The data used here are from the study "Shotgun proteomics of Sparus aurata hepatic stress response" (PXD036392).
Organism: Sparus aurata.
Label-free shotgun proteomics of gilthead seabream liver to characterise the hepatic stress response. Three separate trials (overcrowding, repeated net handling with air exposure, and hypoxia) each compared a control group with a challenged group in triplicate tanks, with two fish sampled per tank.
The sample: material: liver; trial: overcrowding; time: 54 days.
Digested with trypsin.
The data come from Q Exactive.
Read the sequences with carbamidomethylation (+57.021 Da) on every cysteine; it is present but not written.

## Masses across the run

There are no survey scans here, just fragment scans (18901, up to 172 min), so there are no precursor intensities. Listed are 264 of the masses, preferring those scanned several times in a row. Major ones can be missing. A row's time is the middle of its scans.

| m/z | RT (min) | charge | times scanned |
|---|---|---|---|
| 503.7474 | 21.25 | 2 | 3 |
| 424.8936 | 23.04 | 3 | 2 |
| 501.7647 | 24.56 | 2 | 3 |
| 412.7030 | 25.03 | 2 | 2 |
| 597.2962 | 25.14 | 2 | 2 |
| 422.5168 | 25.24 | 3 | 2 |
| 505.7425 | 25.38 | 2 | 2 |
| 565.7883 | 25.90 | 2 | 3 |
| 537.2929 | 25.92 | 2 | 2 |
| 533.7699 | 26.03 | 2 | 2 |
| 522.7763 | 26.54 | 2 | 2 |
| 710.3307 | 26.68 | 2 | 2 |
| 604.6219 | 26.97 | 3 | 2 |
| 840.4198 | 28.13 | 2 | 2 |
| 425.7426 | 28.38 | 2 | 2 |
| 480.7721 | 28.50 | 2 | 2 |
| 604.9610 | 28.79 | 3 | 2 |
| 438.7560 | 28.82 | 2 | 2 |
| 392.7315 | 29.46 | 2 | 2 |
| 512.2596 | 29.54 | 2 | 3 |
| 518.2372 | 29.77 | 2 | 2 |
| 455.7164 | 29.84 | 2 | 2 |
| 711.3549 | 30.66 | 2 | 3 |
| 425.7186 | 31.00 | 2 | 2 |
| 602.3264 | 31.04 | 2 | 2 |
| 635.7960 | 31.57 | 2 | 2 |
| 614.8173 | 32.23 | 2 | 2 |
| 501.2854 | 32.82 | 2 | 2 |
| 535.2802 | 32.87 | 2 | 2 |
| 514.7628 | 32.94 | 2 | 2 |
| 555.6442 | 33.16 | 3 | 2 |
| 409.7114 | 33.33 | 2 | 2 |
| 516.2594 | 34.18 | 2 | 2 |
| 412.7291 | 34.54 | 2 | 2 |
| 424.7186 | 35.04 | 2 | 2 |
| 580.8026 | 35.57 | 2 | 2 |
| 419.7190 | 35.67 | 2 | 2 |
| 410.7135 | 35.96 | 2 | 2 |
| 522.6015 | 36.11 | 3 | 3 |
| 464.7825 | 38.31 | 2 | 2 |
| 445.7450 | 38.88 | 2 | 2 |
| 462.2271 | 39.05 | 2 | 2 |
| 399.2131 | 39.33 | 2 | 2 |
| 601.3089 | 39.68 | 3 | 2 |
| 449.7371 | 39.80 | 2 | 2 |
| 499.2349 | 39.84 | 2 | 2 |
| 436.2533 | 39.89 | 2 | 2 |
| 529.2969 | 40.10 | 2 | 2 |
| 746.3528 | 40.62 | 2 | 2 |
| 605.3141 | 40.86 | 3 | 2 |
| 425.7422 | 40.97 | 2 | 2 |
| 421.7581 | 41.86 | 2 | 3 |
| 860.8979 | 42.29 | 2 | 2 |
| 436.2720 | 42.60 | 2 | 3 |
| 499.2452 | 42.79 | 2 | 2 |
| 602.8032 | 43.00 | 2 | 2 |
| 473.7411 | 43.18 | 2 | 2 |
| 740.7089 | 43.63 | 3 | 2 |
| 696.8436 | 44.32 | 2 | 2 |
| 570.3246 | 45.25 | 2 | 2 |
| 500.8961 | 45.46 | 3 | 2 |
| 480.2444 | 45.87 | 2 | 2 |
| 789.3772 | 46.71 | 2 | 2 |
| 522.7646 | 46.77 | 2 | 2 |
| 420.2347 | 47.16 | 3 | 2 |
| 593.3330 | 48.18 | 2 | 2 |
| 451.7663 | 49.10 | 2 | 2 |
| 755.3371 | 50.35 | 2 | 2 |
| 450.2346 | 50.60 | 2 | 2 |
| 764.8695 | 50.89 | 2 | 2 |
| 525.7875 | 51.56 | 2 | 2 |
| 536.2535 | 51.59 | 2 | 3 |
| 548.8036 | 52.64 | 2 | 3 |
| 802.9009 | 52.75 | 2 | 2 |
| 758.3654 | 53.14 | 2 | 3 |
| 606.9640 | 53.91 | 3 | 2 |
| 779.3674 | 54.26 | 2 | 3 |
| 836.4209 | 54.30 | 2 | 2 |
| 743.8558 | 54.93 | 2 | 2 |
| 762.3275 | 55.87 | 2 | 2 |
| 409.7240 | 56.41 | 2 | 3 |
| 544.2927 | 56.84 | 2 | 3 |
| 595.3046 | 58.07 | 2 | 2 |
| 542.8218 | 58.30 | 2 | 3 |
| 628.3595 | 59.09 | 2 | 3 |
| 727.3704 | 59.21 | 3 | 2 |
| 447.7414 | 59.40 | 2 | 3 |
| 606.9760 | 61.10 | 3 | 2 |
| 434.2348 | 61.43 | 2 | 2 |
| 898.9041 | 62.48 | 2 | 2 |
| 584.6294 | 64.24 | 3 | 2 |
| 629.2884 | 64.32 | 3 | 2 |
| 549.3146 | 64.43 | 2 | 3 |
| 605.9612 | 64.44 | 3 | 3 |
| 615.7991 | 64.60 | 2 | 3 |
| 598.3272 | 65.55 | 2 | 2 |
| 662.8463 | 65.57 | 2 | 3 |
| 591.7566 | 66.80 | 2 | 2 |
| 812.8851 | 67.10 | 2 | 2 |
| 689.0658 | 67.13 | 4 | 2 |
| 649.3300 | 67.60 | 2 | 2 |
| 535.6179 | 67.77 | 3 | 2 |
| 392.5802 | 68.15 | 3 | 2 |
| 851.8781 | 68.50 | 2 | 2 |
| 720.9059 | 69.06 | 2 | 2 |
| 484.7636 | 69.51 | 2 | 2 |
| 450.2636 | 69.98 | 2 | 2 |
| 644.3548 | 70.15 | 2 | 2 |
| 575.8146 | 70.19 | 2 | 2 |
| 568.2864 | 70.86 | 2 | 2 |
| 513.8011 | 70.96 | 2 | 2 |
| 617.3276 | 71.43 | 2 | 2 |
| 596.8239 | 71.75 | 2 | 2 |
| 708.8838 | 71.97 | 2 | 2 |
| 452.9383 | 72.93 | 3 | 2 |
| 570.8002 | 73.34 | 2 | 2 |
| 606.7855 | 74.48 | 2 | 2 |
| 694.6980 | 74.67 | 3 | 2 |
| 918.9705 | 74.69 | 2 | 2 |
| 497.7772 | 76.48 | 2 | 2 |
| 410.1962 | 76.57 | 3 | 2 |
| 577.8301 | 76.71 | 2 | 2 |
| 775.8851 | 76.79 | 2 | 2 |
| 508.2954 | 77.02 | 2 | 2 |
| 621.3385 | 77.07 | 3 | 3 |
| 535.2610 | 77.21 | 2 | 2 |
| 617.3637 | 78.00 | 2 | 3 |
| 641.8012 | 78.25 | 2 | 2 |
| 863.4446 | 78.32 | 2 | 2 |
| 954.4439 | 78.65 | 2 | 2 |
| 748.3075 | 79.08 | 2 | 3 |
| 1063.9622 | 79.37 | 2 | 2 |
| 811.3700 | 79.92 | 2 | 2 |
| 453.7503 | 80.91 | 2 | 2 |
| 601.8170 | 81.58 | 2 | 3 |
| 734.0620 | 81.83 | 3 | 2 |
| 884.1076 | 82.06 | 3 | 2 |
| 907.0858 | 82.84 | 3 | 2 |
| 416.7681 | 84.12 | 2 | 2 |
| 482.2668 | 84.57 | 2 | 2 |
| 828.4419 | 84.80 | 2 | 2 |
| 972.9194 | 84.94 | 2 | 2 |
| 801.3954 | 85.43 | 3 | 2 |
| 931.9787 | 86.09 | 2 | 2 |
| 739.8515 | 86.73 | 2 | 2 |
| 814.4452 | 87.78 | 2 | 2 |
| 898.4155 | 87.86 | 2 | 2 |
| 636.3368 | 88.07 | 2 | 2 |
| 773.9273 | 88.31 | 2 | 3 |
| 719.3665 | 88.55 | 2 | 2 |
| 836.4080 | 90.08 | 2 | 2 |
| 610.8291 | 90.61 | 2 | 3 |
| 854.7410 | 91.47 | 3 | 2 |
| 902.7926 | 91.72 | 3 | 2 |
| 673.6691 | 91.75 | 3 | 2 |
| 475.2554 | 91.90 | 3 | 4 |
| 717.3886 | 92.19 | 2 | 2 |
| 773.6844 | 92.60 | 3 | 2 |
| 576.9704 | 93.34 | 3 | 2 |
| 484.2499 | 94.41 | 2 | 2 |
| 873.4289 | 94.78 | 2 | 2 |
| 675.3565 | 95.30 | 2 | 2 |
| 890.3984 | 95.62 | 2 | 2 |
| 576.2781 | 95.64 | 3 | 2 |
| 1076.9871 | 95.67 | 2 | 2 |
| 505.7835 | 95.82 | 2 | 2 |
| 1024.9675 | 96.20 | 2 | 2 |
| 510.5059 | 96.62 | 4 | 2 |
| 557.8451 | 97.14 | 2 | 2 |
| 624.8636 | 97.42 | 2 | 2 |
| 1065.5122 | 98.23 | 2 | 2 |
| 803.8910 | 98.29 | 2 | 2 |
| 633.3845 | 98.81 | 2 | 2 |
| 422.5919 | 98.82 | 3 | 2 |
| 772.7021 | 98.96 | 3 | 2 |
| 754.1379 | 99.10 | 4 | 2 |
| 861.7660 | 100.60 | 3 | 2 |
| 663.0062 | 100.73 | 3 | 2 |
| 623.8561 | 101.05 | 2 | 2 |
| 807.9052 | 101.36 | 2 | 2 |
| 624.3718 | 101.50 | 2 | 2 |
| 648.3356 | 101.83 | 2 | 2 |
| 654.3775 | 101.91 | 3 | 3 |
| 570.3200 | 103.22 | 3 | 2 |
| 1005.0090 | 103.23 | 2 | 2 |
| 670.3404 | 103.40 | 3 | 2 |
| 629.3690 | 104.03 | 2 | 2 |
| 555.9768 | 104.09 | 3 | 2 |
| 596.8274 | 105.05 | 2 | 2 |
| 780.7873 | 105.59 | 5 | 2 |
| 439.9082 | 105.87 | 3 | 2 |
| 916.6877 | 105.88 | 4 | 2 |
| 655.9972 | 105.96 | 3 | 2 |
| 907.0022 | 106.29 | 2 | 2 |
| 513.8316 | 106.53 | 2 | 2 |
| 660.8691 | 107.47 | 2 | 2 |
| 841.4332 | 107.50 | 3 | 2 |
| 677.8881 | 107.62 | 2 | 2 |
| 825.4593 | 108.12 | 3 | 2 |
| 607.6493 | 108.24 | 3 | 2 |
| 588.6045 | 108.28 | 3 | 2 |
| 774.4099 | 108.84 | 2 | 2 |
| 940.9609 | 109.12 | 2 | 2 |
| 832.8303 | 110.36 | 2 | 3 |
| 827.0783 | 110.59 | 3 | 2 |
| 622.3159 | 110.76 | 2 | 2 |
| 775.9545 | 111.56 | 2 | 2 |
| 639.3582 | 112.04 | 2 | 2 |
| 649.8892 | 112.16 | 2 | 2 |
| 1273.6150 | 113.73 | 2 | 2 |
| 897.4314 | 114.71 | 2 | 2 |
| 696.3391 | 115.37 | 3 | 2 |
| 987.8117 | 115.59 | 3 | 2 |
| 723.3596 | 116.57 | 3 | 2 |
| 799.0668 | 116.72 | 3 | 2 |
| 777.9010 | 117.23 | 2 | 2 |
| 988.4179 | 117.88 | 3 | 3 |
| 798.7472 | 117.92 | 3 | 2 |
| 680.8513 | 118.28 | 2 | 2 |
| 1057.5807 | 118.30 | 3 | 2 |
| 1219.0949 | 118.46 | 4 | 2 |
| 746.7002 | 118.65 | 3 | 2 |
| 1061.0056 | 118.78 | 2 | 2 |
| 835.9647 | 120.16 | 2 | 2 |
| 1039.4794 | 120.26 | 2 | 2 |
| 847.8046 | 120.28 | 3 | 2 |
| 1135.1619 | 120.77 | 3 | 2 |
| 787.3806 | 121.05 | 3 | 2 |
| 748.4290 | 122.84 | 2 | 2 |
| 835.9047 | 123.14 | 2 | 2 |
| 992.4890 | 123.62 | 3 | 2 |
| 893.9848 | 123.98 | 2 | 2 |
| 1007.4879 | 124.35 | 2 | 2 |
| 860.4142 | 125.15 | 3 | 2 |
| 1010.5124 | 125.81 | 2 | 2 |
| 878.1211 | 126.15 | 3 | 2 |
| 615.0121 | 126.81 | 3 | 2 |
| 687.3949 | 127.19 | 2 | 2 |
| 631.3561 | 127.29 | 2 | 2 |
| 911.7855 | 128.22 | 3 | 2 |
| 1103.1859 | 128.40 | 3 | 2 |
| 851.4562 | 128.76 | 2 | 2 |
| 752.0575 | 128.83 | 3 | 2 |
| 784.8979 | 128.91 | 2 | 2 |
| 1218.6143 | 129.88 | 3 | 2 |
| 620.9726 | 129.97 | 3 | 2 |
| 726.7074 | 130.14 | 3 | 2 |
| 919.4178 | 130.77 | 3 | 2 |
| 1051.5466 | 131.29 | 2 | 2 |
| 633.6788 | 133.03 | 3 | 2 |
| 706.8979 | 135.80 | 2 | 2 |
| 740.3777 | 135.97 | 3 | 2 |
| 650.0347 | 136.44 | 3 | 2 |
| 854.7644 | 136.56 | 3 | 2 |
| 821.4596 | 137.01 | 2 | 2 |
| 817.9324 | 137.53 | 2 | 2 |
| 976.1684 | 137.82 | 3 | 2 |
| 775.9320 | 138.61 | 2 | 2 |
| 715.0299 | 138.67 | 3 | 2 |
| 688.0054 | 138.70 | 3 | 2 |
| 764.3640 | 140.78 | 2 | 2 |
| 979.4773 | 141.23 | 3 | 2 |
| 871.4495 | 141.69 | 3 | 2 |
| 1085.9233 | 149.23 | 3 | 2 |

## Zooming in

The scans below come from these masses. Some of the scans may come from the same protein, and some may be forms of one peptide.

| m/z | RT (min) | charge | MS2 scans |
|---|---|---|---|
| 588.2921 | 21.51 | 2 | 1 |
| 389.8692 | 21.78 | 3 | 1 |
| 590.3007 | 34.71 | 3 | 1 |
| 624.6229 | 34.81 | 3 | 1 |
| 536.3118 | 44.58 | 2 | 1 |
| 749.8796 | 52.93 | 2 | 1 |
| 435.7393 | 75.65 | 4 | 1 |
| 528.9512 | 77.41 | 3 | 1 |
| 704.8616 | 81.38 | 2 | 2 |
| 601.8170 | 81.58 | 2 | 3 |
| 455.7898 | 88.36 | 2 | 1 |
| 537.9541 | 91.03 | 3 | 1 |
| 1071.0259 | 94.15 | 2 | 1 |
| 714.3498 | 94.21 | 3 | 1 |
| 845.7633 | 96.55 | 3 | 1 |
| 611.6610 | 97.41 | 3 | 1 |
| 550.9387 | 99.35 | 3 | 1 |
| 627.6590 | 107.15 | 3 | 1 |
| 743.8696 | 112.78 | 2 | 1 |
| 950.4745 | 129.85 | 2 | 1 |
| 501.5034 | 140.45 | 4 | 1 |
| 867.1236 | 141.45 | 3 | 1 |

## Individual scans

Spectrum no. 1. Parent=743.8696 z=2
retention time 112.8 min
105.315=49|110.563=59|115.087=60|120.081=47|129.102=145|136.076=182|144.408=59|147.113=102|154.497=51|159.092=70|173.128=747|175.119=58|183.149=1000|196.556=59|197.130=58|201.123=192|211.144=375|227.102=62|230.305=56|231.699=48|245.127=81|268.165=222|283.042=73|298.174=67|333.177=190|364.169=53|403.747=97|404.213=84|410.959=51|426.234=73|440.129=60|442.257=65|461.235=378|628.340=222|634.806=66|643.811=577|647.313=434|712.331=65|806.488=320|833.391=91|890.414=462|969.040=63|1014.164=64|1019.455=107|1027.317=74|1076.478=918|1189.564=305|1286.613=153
Peak annotations:
y1 +K: 147.113
y3 +GE: 333.177
y4 +A: 404.213
y5 +G: 461.235
y6 +W: 647.313
y7 +W: 833.391
y8 +G: 890.414
y9 +E: 1019.455
y10 +G: 1076.478
y11 +L: 1189.564
y12 +P: 1286.613
y12²⁺: 643.811
b2 +SI: 201.123
b3 +P: 298.174
y1-H2O: 129.102
y12-H2O²⁺: 634.806
a2: 173.128
int IP-CO: 183.149
int IP: 211.144
int PLG: 268.165
imm W: 159.092
Candidates, best first:
1) SIPLGEGWWGAGEK | 90%

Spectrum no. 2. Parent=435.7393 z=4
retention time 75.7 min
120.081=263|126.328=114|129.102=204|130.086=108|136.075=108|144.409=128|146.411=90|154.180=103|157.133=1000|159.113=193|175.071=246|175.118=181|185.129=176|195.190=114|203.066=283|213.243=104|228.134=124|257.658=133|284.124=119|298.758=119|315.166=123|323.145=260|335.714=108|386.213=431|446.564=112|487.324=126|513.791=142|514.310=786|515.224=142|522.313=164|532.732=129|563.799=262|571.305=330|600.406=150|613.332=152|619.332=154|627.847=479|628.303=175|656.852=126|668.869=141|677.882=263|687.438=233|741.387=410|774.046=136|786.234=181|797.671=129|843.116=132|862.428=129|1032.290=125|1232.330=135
Peak annotations:
y4: 514.310
y4²⁺: 257.658
y5²⁺ +D: 315.166
y8²⁺ +QLR: 513.791
y9²⁺ +D: 571.305
y10²⁺ +L: 627.847
b2 +AL: 185.129
y1-H2O: 129.102
y1-NH3: 130.086
y10-NH3²⁺: 619.332
y11-NH3²⁺: 668.869
a2: 157.133
Candidates, best first:
1) ALDSVLDQLRDPNRK | 90%

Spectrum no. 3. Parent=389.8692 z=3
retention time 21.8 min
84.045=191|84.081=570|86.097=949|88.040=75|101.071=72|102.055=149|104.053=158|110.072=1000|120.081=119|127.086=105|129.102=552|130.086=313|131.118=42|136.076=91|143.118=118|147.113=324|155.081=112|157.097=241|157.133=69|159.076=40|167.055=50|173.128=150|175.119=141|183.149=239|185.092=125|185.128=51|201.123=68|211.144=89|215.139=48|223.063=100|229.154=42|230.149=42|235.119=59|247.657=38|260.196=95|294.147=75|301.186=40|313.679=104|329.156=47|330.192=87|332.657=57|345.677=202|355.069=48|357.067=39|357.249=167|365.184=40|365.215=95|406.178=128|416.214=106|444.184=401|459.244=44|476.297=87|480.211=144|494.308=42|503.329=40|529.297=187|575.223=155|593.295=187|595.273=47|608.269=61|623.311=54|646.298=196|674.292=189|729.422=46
Peak annotations:
y1 +K: 147.113
y2 +L: 260.196
y3 +P: 357.249
y4 +H: 494.308
y4²⁺: 247.657
b3 +RGD: 329.156
b4 +D: 444.184
b5 +M: 575.223
b6 +V: 674.292
b7²⁺ +H: 406.178
y1-H2O: 129.102
y1-NH3: 130.086
y4-H2O: 476.297
a6: 646.298
int PL-CO: 183.149
int PL: 211.144
int HP: 235.119
imm K-NH3: 84.081
imm L/I: 86.097
imm D: 88.040
imm M: 104.053
imm H: 110.072
Candidates, best first:
1) RGDDMVHPLK | 99%

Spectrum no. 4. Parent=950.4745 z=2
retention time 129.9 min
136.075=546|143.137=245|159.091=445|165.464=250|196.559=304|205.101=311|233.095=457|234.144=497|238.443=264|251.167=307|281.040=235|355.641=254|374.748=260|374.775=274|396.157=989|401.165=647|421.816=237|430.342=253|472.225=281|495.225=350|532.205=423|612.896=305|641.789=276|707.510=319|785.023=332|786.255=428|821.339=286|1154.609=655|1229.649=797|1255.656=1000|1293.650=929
Peak annotations:
y2 +SK: 234.144
y11: 1154.609
y12 +T: 1255.656
b4: 401.165
b5 +M: 532.205
imm Y: 136.075
Candidates, best first:
1) DDLGMITSSQSLAYAISK | 90%

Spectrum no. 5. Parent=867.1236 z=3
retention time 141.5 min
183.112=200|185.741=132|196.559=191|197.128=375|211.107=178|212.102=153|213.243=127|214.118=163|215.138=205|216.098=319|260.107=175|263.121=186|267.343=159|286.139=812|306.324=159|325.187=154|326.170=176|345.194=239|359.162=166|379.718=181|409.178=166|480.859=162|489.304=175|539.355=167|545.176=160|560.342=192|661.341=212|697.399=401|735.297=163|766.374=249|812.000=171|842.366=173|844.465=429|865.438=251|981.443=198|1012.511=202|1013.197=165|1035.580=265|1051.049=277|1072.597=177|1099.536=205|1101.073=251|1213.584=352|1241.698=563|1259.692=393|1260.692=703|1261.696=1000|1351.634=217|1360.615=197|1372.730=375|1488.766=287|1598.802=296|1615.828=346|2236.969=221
Peak annotations:
y5: 489.304
y6 +A: 560.342
y7 +H: 697.399
y8 +F: 844.465
y12: 1241.698
y13 +M: 1372.730
y15 +QD: 1615.828
y21²⁺: 1101.073
b3 +GVE: 286.139
y15-NH3: 1598.802
Candidates, best first:
1) GVEITGLSQVQDMGLQVFHAGTALK | 90%
Probably mixed in: AMGIM(ox)NSFVSDIFER (2+, m/z 866.91): b3 260.107, y6 766.374, y7 865.438, y8 1012.511, y9 1099.536, y10 1213.584, y11 1360.615

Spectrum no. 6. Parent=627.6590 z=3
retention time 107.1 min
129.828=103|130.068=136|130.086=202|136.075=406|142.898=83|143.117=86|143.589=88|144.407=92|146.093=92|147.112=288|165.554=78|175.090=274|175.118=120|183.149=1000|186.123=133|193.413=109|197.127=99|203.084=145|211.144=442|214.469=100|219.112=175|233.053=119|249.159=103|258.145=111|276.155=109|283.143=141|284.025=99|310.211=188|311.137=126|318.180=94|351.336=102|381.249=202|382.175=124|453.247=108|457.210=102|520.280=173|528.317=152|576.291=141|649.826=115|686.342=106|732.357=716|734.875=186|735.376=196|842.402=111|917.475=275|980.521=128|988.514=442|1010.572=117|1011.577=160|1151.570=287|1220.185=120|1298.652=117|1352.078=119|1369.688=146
Peak annotations:
y1 +K: 147.112
y2 +E: 276.155
y4 +ML: 520.280
y6 +PD: 732.357
y8 +GK: 917.475
y9 +A: 988.514
y10 +Y: 1151.570
y10²⁺: 576.291
y11 +F: 1298.652
y11²⁺: 649.826
y12 +A: 1369.688
y13²⁺ +V: 734.875
b2 +MA: 203.084
y1-NH3: 130.086
y2-H2O: 258.145
y2-NH3²⁺: 130.068
a2: 175.090
int PI-CO: 183.149
int GK: 186.123
int PI: 211.144
int AF: 219.112
int FY-CO: 283.143
int PIV: 310.211
int FY: 311.137
int VAF: 318.180
int APIV: 381.249
int AFY: 382.175
int PDML: 457.210
int PIVAF: 528.317
imm Y: 136.075
y13²⁺ M+1: 735.376
Candidates, best first:
1) MAPIVAFYAGKPDMLEK | 99%

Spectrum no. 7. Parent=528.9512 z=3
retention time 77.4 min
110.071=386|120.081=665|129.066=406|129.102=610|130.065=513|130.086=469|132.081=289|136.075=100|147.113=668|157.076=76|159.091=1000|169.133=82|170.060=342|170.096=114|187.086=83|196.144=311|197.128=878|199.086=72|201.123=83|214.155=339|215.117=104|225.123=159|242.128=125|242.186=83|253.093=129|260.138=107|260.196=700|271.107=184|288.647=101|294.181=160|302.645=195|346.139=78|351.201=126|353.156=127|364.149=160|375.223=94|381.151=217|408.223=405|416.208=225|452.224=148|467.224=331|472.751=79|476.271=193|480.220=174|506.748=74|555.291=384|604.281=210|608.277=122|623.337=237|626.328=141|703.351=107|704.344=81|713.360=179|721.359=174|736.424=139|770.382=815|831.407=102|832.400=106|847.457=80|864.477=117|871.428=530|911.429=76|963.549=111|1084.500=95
Peak annotations:
y1 +K: 147.113
y2 +I: 260.196
y3 +D: 375.223
y4 +T: 476.271
y5 +F: 623.337
y6 +I: 736.424
y7 +Q: 864.477
y8 +V: 963.549
b7: 721.359
b10²⁺ +QIF: 555.291
y1-H2O: 129.102
y1-NH3: 130.086
y2-H2O: 242.186
y7-NH3: 847.457
b2-NH3: 225.123
b5-H2O: 467.224
b6-H2O: 604.281
b6-H2O²⁺: 302.645
b7-H2O: 703.351
b7-NH3: 704.344
b8-H2O: 831.407
b8-NH3: 832.400
b8-H2O²⁺: 416.208
b9-H2O²⁺: 472.751
a2: 214.155
int GA: 129.066
int DH: 253.093
int FTD-H2O: 346.139
int FTD: 364.149
int GADH: 381.151
int DHVQ: 480.220
imm H: 110.071
imm F: 120.081
Candidates, best first:
1) QIGADHVQIFTDIK | 99%

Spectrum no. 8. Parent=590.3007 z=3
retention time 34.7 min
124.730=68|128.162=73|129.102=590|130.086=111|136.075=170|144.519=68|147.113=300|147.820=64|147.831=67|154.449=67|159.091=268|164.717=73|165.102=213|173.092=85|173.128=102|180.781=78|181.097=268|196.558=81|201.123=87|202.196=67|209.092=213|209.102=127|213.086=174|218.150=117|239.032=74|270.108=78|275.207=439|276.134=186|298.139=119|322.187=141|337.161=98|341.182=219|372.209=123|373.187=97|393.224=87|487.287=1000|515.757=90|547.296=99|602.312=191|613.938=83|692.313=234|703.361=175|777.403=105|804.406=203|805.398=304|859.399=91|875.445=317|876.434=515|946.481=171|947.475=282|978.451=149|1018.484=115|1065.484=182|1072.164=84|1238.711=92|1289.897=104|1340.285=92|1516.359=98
Peak annotations:
y1 +K: 147.113
y2 +K: 275.207
y4 +PD: 487.287
y5 +D: 602.312
y6 +T: 703.361
y7 +T: 804.406
y8 +A: 875.445
y9 +A: 946.481
y1-H2O: 129.102
y1-NH3: 130.086
b2-H2O: 209.092
b6-H2O: 692.313
b7-H2O: 805.398
b8-H2O: 876.434
b9-H2O: 947.475
int AT: 173.092
int AH: 209.102
int DP: 213.086
int FQ: 276.134
int AHL: 322.187
int QAH: 337.161
int PDK: 341.182
int PFQ: 373.187
int AHLA: 393.224
Candidates, best first:
1) EPFQAHLAATTDPDKK | 99%

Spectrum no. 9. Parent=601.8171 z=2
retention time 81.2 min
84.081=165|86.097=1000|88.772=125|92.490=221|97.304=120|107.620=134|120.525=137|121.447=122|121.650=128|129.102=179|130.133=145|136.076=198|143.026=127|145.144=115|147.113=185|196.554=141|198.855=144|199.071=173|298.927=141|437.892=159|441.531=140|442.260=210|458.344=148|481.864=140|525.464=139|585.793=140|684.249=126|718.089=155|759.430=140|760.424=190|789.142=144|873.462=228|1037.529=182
Peak annotations: no assignments
Candidates, best first: unassigned

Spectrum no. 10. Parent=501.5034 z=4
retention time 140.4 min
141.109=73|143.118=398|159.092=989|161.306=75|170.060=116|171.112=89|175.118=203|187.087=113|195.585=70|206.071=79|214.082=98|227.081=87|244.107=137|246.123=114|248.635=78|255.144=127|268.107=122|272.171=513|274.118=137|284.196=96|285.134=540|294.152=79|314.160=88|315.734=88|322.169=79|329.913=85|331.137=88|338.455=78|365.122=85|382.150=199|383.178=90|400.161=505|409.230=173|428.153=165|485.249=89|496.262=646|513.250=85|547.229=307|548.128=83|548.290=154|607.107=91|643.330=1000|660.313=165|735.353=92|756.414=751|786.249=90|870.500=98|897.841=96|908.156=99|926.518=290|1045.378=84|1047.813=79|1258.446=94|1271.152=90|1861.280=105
Peak annotations:
y1 +R: 175.118
y2 +P: 272.171
y3 +H: 409.230
y4 +S: 496.262
y4²⁺: 248.635
y5 +F: 643.330
y5²⁺: 322.169
y6 +L: 756.414
y8 +GI: 926.518
b2 +FH: 285.134
b3 +D: 400.161
b4 +F: 547.229
b4²⁺: 274.118
b5 +L: 660.313
y2-NH3: 255.144
y9-NH3²⁺: 548.290
b3-H2O: 382.150
int LG-CO: 143.118
int LG: 171.112
int WG: 244.107
int GIL: 284.196
int SWG: 331.137
int LFSH: 485.249
imm W: 159.092
Candidates, best first:
1) FHDFLGSSWGILFSHPR | 99%

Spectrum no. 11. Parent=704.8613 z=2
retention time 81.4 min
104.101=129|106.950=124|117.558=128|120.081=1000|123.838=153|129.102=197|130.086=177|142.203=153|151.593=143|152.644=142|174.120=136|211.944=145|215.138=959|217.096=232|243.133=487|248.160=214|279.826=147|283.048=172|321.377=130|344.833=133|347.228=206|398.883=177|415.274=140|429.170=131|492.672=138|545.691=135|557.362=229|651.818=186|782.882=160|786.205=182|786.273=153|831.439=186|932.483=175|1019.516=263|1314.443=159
Peak annotations:
y2 +TK: 248.160
y3 +V: 347.228
y5 +PI: 557.362
y7 +CN: 831.439
y8 +T: 932.483
y9 +S: 1019.516
b2 +EL: 243.133
y1-H2O: 129.102
y1-NH3: 130.086
a2: 215.138
imm F: 120.081
Candidates, best first:
1) ELFSTCNPIVTK | 99%

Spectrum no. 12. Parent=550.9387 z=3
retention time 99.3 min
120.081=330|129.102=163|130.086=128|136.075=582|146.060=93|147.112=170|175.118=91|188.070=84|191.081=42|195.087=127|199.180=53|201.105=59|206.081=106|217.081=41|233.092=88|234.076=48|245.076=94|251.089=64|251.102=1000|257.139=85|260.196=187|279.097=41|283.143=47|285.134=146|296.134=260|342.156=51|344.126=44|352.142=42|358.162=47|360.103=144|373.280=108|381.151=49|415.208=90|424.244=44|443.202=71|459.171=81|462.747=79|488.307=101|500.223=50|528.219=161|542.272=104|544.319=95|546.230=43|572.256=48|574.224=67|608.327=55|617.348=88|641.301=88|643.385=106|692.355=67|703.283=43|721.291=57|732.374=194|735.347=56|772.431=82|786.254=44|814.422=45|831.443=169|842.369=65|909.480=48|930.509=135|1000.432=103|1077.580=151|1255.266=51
Peak annotations:
y1 +K: 147.112
y2 +L: 260.196
y3 +I: 373.280
y4 +D: 488.307
y5 +E: 617.348
y6 +D: 732.374
y7 +V: 831.443
y8 +V: 930.509
y9 +F: 1077.580
b2 +DY: 279.097
b5 +TGH: 574.224
b6 +F: 721.291
y1-H2O: 129.102
y1-NH3: 130.086
y7-NH3: 814.422
b6-H2O: 703.283
b6-H2O²⁺: 352.142
a2: 251.102
a5: 546.230
int GH: 195.087
int DE-CO: 217.081
int DE: 245.076
int HF-CO: 257.139
int HF: 285.134
int TGH: 296.134
int GHF: 342.156
int EDI: 358.162
int DED: 360.103
int TGHF: 443.202
int VDED: 459.171
imm F: 120.081
imm Y: 136.075
Candidates, best first:
1) DYTGHFVVDEDILK | 99%

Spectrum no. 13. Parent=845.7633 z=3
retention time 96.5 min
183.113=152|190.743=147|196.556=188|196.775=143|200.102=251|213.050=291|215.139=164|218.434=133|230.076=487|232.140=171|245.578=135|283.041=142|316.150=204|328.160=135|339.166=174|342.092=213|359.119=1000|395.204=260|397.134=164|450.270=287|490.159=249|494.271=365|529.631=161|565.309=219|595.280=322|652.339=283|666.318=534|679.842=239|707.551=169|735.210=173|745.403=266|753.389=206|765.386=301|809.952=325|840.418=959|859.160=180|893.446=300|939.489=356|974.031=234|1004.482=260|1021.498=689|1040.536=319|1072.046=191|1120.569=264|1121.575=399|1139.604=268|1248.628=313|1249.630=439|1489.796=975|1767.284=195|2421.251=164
Peak annotations:
y4: 494.271
y5 +A: 565.309
y6 +S: 652.339
y7 +T: 753.389
y8 +S: 840.418
y9 +V: 939.489
y10 +T: 1040.536
y11 +V: 1139.604
y15: 1489.796
y15²⁺: 745.403
y19²⁺: 974.031
b2 +DN: 230.076
b3 +E: 359.119
b4 +M: 490.159
b20²⁺: 1021.498
b2-NH3: 213.050
b3-NH3: 342.092
int VTD: 316.150
int PGPVV: 450.270
Candidates, best first:
1) DNEMVTDIKPGPVVTVSTSAGVYR | 99%
Probably mixed in: ELAQQVQQVAAEYGR (2+, m/z 845.43): y2 232.140, y3 395.204, y5 595.280, y6 666.318, y7 765.386, y8 893.446, y10 1120.569, y11 1248.628

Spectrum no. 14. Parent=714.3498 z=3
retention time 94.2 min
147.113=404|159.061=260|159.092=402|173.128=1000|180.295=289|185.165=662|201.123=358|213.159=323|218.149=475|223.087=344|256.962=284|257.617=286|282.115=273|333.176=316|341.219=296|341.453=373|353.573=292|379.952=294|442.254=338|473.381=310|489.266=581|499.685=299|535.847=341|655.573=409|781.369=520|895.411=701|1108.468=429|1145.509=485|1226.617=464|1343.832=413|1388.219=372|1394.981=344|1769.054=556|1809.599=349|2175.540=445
Peak annotations:
y1 +K: 147.113
y2 +A: 218.149
y3 +D: 333.176
y5 +GV: 489.266
y7 +YE: 781.369
y8 +N: 895.411
y10 +SY: 1145.509
b2 +IV: 213.159
b3 +Q: 341.219
y2-NH3: 201.123
a2: 185.165
Candidates, best first:
1) IVQGDELIQSYNYEGVDAK | 99%

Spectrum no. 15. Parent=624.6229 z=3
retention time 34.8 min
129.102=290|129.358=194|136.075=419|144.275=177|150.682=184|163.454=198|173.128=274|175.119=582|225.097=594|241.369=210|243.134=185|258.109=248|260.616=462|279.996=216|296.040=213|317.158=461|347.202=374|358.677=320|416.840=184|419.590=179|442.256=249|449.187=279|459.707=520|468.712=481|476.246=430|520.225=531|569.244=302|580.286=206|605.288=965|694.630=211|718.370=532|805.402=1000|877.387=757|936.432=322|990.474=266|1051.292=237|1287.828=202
Peak annotations:
y1 +R: 175.119
y3 +TA: 347.202
y4 +E: 476.246
y5 +E: 605.288
y6 +I: 718.370
y7 +S: 805.402
b2 +HS: 225.097
b4 +SH: 449.187
b5 +A: 520.225
b5²⁺: 260.616
b6²⁺ +L: 317.158
b9²⁺ +TSD: 468.712
b7-H2O²⁺: 358.677
b9-H2O²⁺: 459.707
parent²⁺: 936.432
int IE: 243.134
Candidates, best first:
1) HSSHALTSDMSIEETAR | 99%

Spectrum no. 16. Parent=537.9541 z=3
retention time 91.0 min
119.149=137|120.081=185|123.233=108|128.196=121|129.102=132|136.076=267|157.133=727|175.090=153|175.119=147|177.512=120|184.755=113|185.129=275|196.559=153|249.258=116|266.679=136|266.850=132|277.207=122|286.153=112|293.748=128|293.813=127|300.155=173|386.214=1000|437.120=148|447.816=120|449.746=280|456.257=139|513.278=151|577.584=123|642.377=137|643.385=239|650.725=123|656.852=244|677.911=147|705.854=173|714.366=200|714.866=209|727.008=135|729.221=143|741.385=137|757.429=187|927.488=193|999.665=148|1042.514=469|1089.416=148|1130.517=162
Against scan 2, the neutral mass is about 128.09 Da lighter. Shared peaks include scan 2's b2. Shifted by that mass, divided by the ion's charge: that scan's y4 to 386.214 (y3 here), y8²⁺ to 449.746 (y7²⁺ here).
Peak annotations:
y1 +R: 175.119
y3 +PN: 386.214
y7²⁺: 449.746
y11²⁺: 656.852
b2 +AL: 185.129
b3 +D: 300.155
b7: 714.366
y12-NH3²⁺: 705.854
a2: 157.133
int DQLR: 513.278
Candidates, best first:
1) ALDSVLDQLRDPNR | 90%

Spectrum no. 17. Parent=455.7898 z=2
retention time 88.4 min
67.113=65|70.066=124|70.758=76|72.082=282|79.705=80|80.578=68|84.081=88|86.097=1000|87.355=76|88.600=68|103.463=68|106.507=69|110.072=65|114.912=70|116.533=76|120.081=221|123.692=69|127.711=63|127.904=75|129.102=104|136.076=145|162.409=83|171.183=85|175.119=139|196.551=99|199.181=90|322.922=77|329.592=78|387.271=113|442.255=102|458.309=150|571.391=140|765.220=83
Peak annotations:
y1 +R: 175.119
y3 +VL: 387.271
y4 +A: 458.309
y5 +L: 571.391
imm P: 70.066
imm V: 72.082
imm L/I: 86.097
Candidates, best first:
1) EPILAVLR | 85%
2) none of these | 15%

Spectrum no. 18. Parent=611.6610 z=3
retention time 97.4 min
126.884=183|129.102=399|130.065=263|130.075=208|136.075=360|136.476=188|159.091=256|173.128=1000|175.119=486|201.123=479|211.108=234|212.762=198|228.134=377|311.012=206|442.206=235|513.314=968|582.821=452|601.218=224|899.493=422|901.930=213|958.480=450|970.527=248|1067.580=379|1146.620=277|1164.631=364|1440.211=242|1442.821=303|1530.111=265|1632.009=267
Peak annotations:
y1 +R: 175.119
y4 +PQL: 513.314
y8: 899.493
y9 +A: 970.527
y10 +P: 1067.580
y11 +P: 1164.631
y11²⁺: 582.821
b2 +VQ: 228.134
y11-H2O: 1146.620
b2-NH3: 211.108
int PAWS: 442.206
imm W: 159.091
Candidates, best first:
1) VQPAWSPPAGTEVPQLR | 90%

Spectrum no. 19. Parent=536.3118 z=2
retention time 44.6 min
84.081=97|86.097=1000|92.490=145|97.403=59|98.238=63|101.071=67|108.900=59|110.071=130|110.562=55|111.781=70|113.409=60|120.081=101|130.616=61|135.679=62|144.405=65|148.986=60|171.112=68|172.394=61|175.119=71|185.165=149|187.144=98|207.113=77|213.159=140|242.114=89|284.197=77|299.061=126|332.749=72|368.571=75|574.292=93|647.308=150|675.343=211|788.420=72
Peak annotations:
y1 +R: 175.119
y5: 574.292
y6 +T: 675.343
y7 +I: 788.420
b2 +GL: 171.112
b3 +I: 284.197
imm L/I: 86.097
imm Q: 101.071
Candidates, best first:
1) GLIITSSQPR | 99%

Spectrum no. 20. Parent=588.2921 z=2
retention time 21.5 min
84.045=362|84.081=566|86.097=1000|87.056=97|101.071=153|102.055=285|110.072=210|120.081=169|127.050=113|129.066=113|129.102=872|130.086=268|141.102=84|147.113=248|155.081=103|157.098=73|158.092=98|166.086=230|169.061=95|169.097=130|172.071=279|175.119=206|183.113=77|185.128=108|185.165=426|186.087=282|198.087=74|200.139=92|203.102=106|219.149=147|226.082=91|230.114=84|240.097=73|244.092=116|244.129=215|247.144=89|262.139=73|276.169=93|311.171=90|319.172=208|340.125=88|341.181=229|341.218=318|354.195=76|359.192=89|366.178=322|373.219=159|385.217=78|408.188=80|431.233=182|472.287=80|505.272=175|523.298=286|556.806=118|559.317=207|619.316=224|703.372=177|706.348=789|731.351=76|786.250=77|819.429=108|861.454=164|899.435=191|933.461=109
Peak annotations:
y1 +R: 175.119
y3 +SG: 319.172
y5 +SV: 505.272
y6 +N: 619.316
y7 +S: 706.348
y8 +L: 819.429
b2 +GN: 172.071
y1-NH3: 158.092
b3-NH3: 226.082
b4-NH3: 340.125
int VSG: 244.129
imm L/I: 86.097
imm N: 87.056
Candidates, best first:
1) GNANLSNSVSGR | 99%

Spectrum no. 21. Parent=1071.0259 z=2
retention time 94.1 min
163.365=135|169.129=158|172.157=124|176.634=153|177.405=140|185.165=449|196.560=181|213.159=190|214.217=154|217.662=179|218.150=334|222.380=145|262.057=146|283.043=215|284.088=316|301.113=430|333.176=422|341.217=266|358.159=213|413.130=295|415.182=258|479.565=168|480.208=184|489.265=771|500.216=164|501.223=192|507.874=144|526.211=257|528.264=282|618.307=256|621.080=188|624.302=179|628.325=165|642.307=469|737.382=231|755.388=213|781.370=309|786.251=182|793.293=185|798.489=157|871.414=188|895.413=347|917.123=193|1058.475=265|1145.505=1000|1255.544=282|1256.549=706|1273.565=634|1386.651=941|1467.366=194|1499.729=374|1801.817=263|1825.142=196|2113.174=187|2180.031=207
The same neutral mass as scan 14, in a different charge state and at about the same time. The peaks in common include that scan's b2, b3, y2, y3, y5, y7, y8 and y10.
Peak annotations:
y2 +AK: 218.150
y3 +D: 333.176
y5 +GV: 489.265
y6 +E: 618.307
y7 +Y: 781.370
y8 +N: 895.413
y9 +Y: 1058.475
y10 +S: 1145.505
y11 +Q: 1273.565
y12 +I: 1386.651
y13 +L: 1499.729
b2 +IV: 213.159
b3 +Q: 341.217
b6 +GDE: 642.307
b7 +L: 755.388
y11-H2O: 1255.544
y11-NH3: 1256.549
b6-H2O: 624.302
b7-H2O: 737.382
a2: 185.165
int QGD: 301.113
int DEL: 358.159
int GDEL: 415.182
Candidates, best first:
1) IVQGDELIQSYNYEGVDAK | 99%

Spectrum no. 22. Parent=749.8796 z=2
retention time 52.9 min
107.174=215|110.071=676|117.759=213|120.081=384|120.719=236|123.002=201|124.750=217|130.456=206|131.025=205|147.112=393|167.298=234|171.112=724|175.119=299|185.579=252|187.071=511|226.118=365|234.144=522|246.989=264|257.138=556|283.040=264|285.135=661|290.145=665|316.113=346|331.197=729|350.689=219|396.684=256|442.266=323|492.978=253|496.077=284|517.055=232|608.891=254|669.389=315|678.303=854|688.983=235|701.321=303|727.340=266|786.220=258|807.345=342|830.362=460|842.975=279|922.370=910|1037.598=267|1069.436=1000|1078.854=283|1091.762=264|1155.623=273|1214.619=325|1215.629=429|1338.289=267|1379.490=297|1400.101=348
Peak annotations:
y1 +K: 147.112
y2 +S: 234.144
y3 +P: 331.197
y6 +PQI: 669.389
y11: 1214.619
b2 +HF: 285.135
b6: 701.321
b7 +E: 830.362
a2: 257.138
imm H: 110.071
imm F: 120.081
y11 M+1: 1215.629
Candidates, best first:
1) HFSSLEEPQIPSK | 99%
Probably mixed in: LGEEFDETTADDR (2+, m/z 749.32): b2 171.112, y1 175.119, y2 290.145, y6 678.303, y7 807.345, y8 922.370, y9 1069.436

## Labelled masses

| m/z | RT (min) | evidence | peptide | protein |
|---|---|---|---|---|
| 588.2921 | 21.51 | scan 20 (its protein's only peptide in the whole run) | GNANLSNSVSGR | GIGYF2 (rests on one peptide) |
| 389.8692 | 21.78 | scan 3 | RGDDMVHPLK | DNAJA2 |
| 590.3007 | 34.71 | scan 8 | EPFQAHLAATTDPDKK | CARS1 |
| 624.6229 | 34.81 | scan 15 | HSSHALTSDMSIEETAR | Zgc:162297 (A0A671U2T2) |
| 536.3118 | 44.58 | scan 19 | GLIITSSQPR | ECI1 |
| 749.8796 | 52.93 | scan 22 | HFSSLEEPQIPSK | PPP1R3G |
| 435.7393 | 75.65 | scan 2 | ALDSVLDQLRDPNRK | selenoj |
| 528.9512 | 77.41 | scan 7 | QIGADHVQIFTDIK | Zgc:162297 (A0A671U2T2) |
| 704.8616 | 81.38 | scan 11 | ELFSTCNPIVTK | HSPA4 |
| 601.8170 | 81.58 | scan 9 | not assigned | - |
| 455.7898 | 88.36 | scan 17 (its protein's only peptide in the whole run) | EPILAVLR | mettl26 (rests on one peptide) |
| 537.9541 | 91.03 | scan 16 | ALDSVLDQLRDPNR | selenoj |
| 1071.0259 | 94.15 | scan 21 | IVQGDELIQSYNYEGVDAK | FABP2 |
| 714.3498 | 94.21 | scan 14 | IVQGDELIQSYNYEGVDAK | FABP2 |
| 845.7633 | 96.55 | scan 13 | DNEMVTDIKPGPVVTVSTSAGVYR | PIPOX |
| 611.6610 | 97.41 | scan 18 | VQPAWSPPAGTEVPQLR | CARS1 |
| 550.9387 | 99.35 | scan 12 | DYTGHFVVDEDILK | HSDL2 |
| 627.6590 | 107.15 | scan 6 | MAPIVAFYAGKPDMLEK | selenoj |
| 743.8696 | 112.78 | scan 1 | SIPLGEGWWGAGEK | Epoxide hydrolase 1 (A0A671YVR0) |
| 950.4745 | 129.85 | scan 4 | DDLGMITSSQSLAYAISK | SLC37A4 |
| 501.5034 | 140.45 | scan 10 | FHDFLGSSWGILFSHPR | prdx6 |
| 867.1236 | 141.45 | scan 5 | GVEITGLSQVQDMGLQVFHAGTALK | GART |

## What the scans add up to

- Scans 2, 6 and 16: 3 peptides of Selenoprotein J (selenoj, A0A671Y2R8). These scans cover residues 159-175 and 212-226 of its 318 residues.
- Scans 7 and 15: 2 peptides of Zgc:162297 (zgc:162297, A0A671U2T2). These scans cover residues 146-159 and 162-178 of its 268 residues.
- Scans 8 and 18: 2 peptides of Cysteine--tRNA ligase, cytoplasmic (CARS1, A0A671X7Q2). These scans cover residues 101-117 and 221-236 of its 832 residues.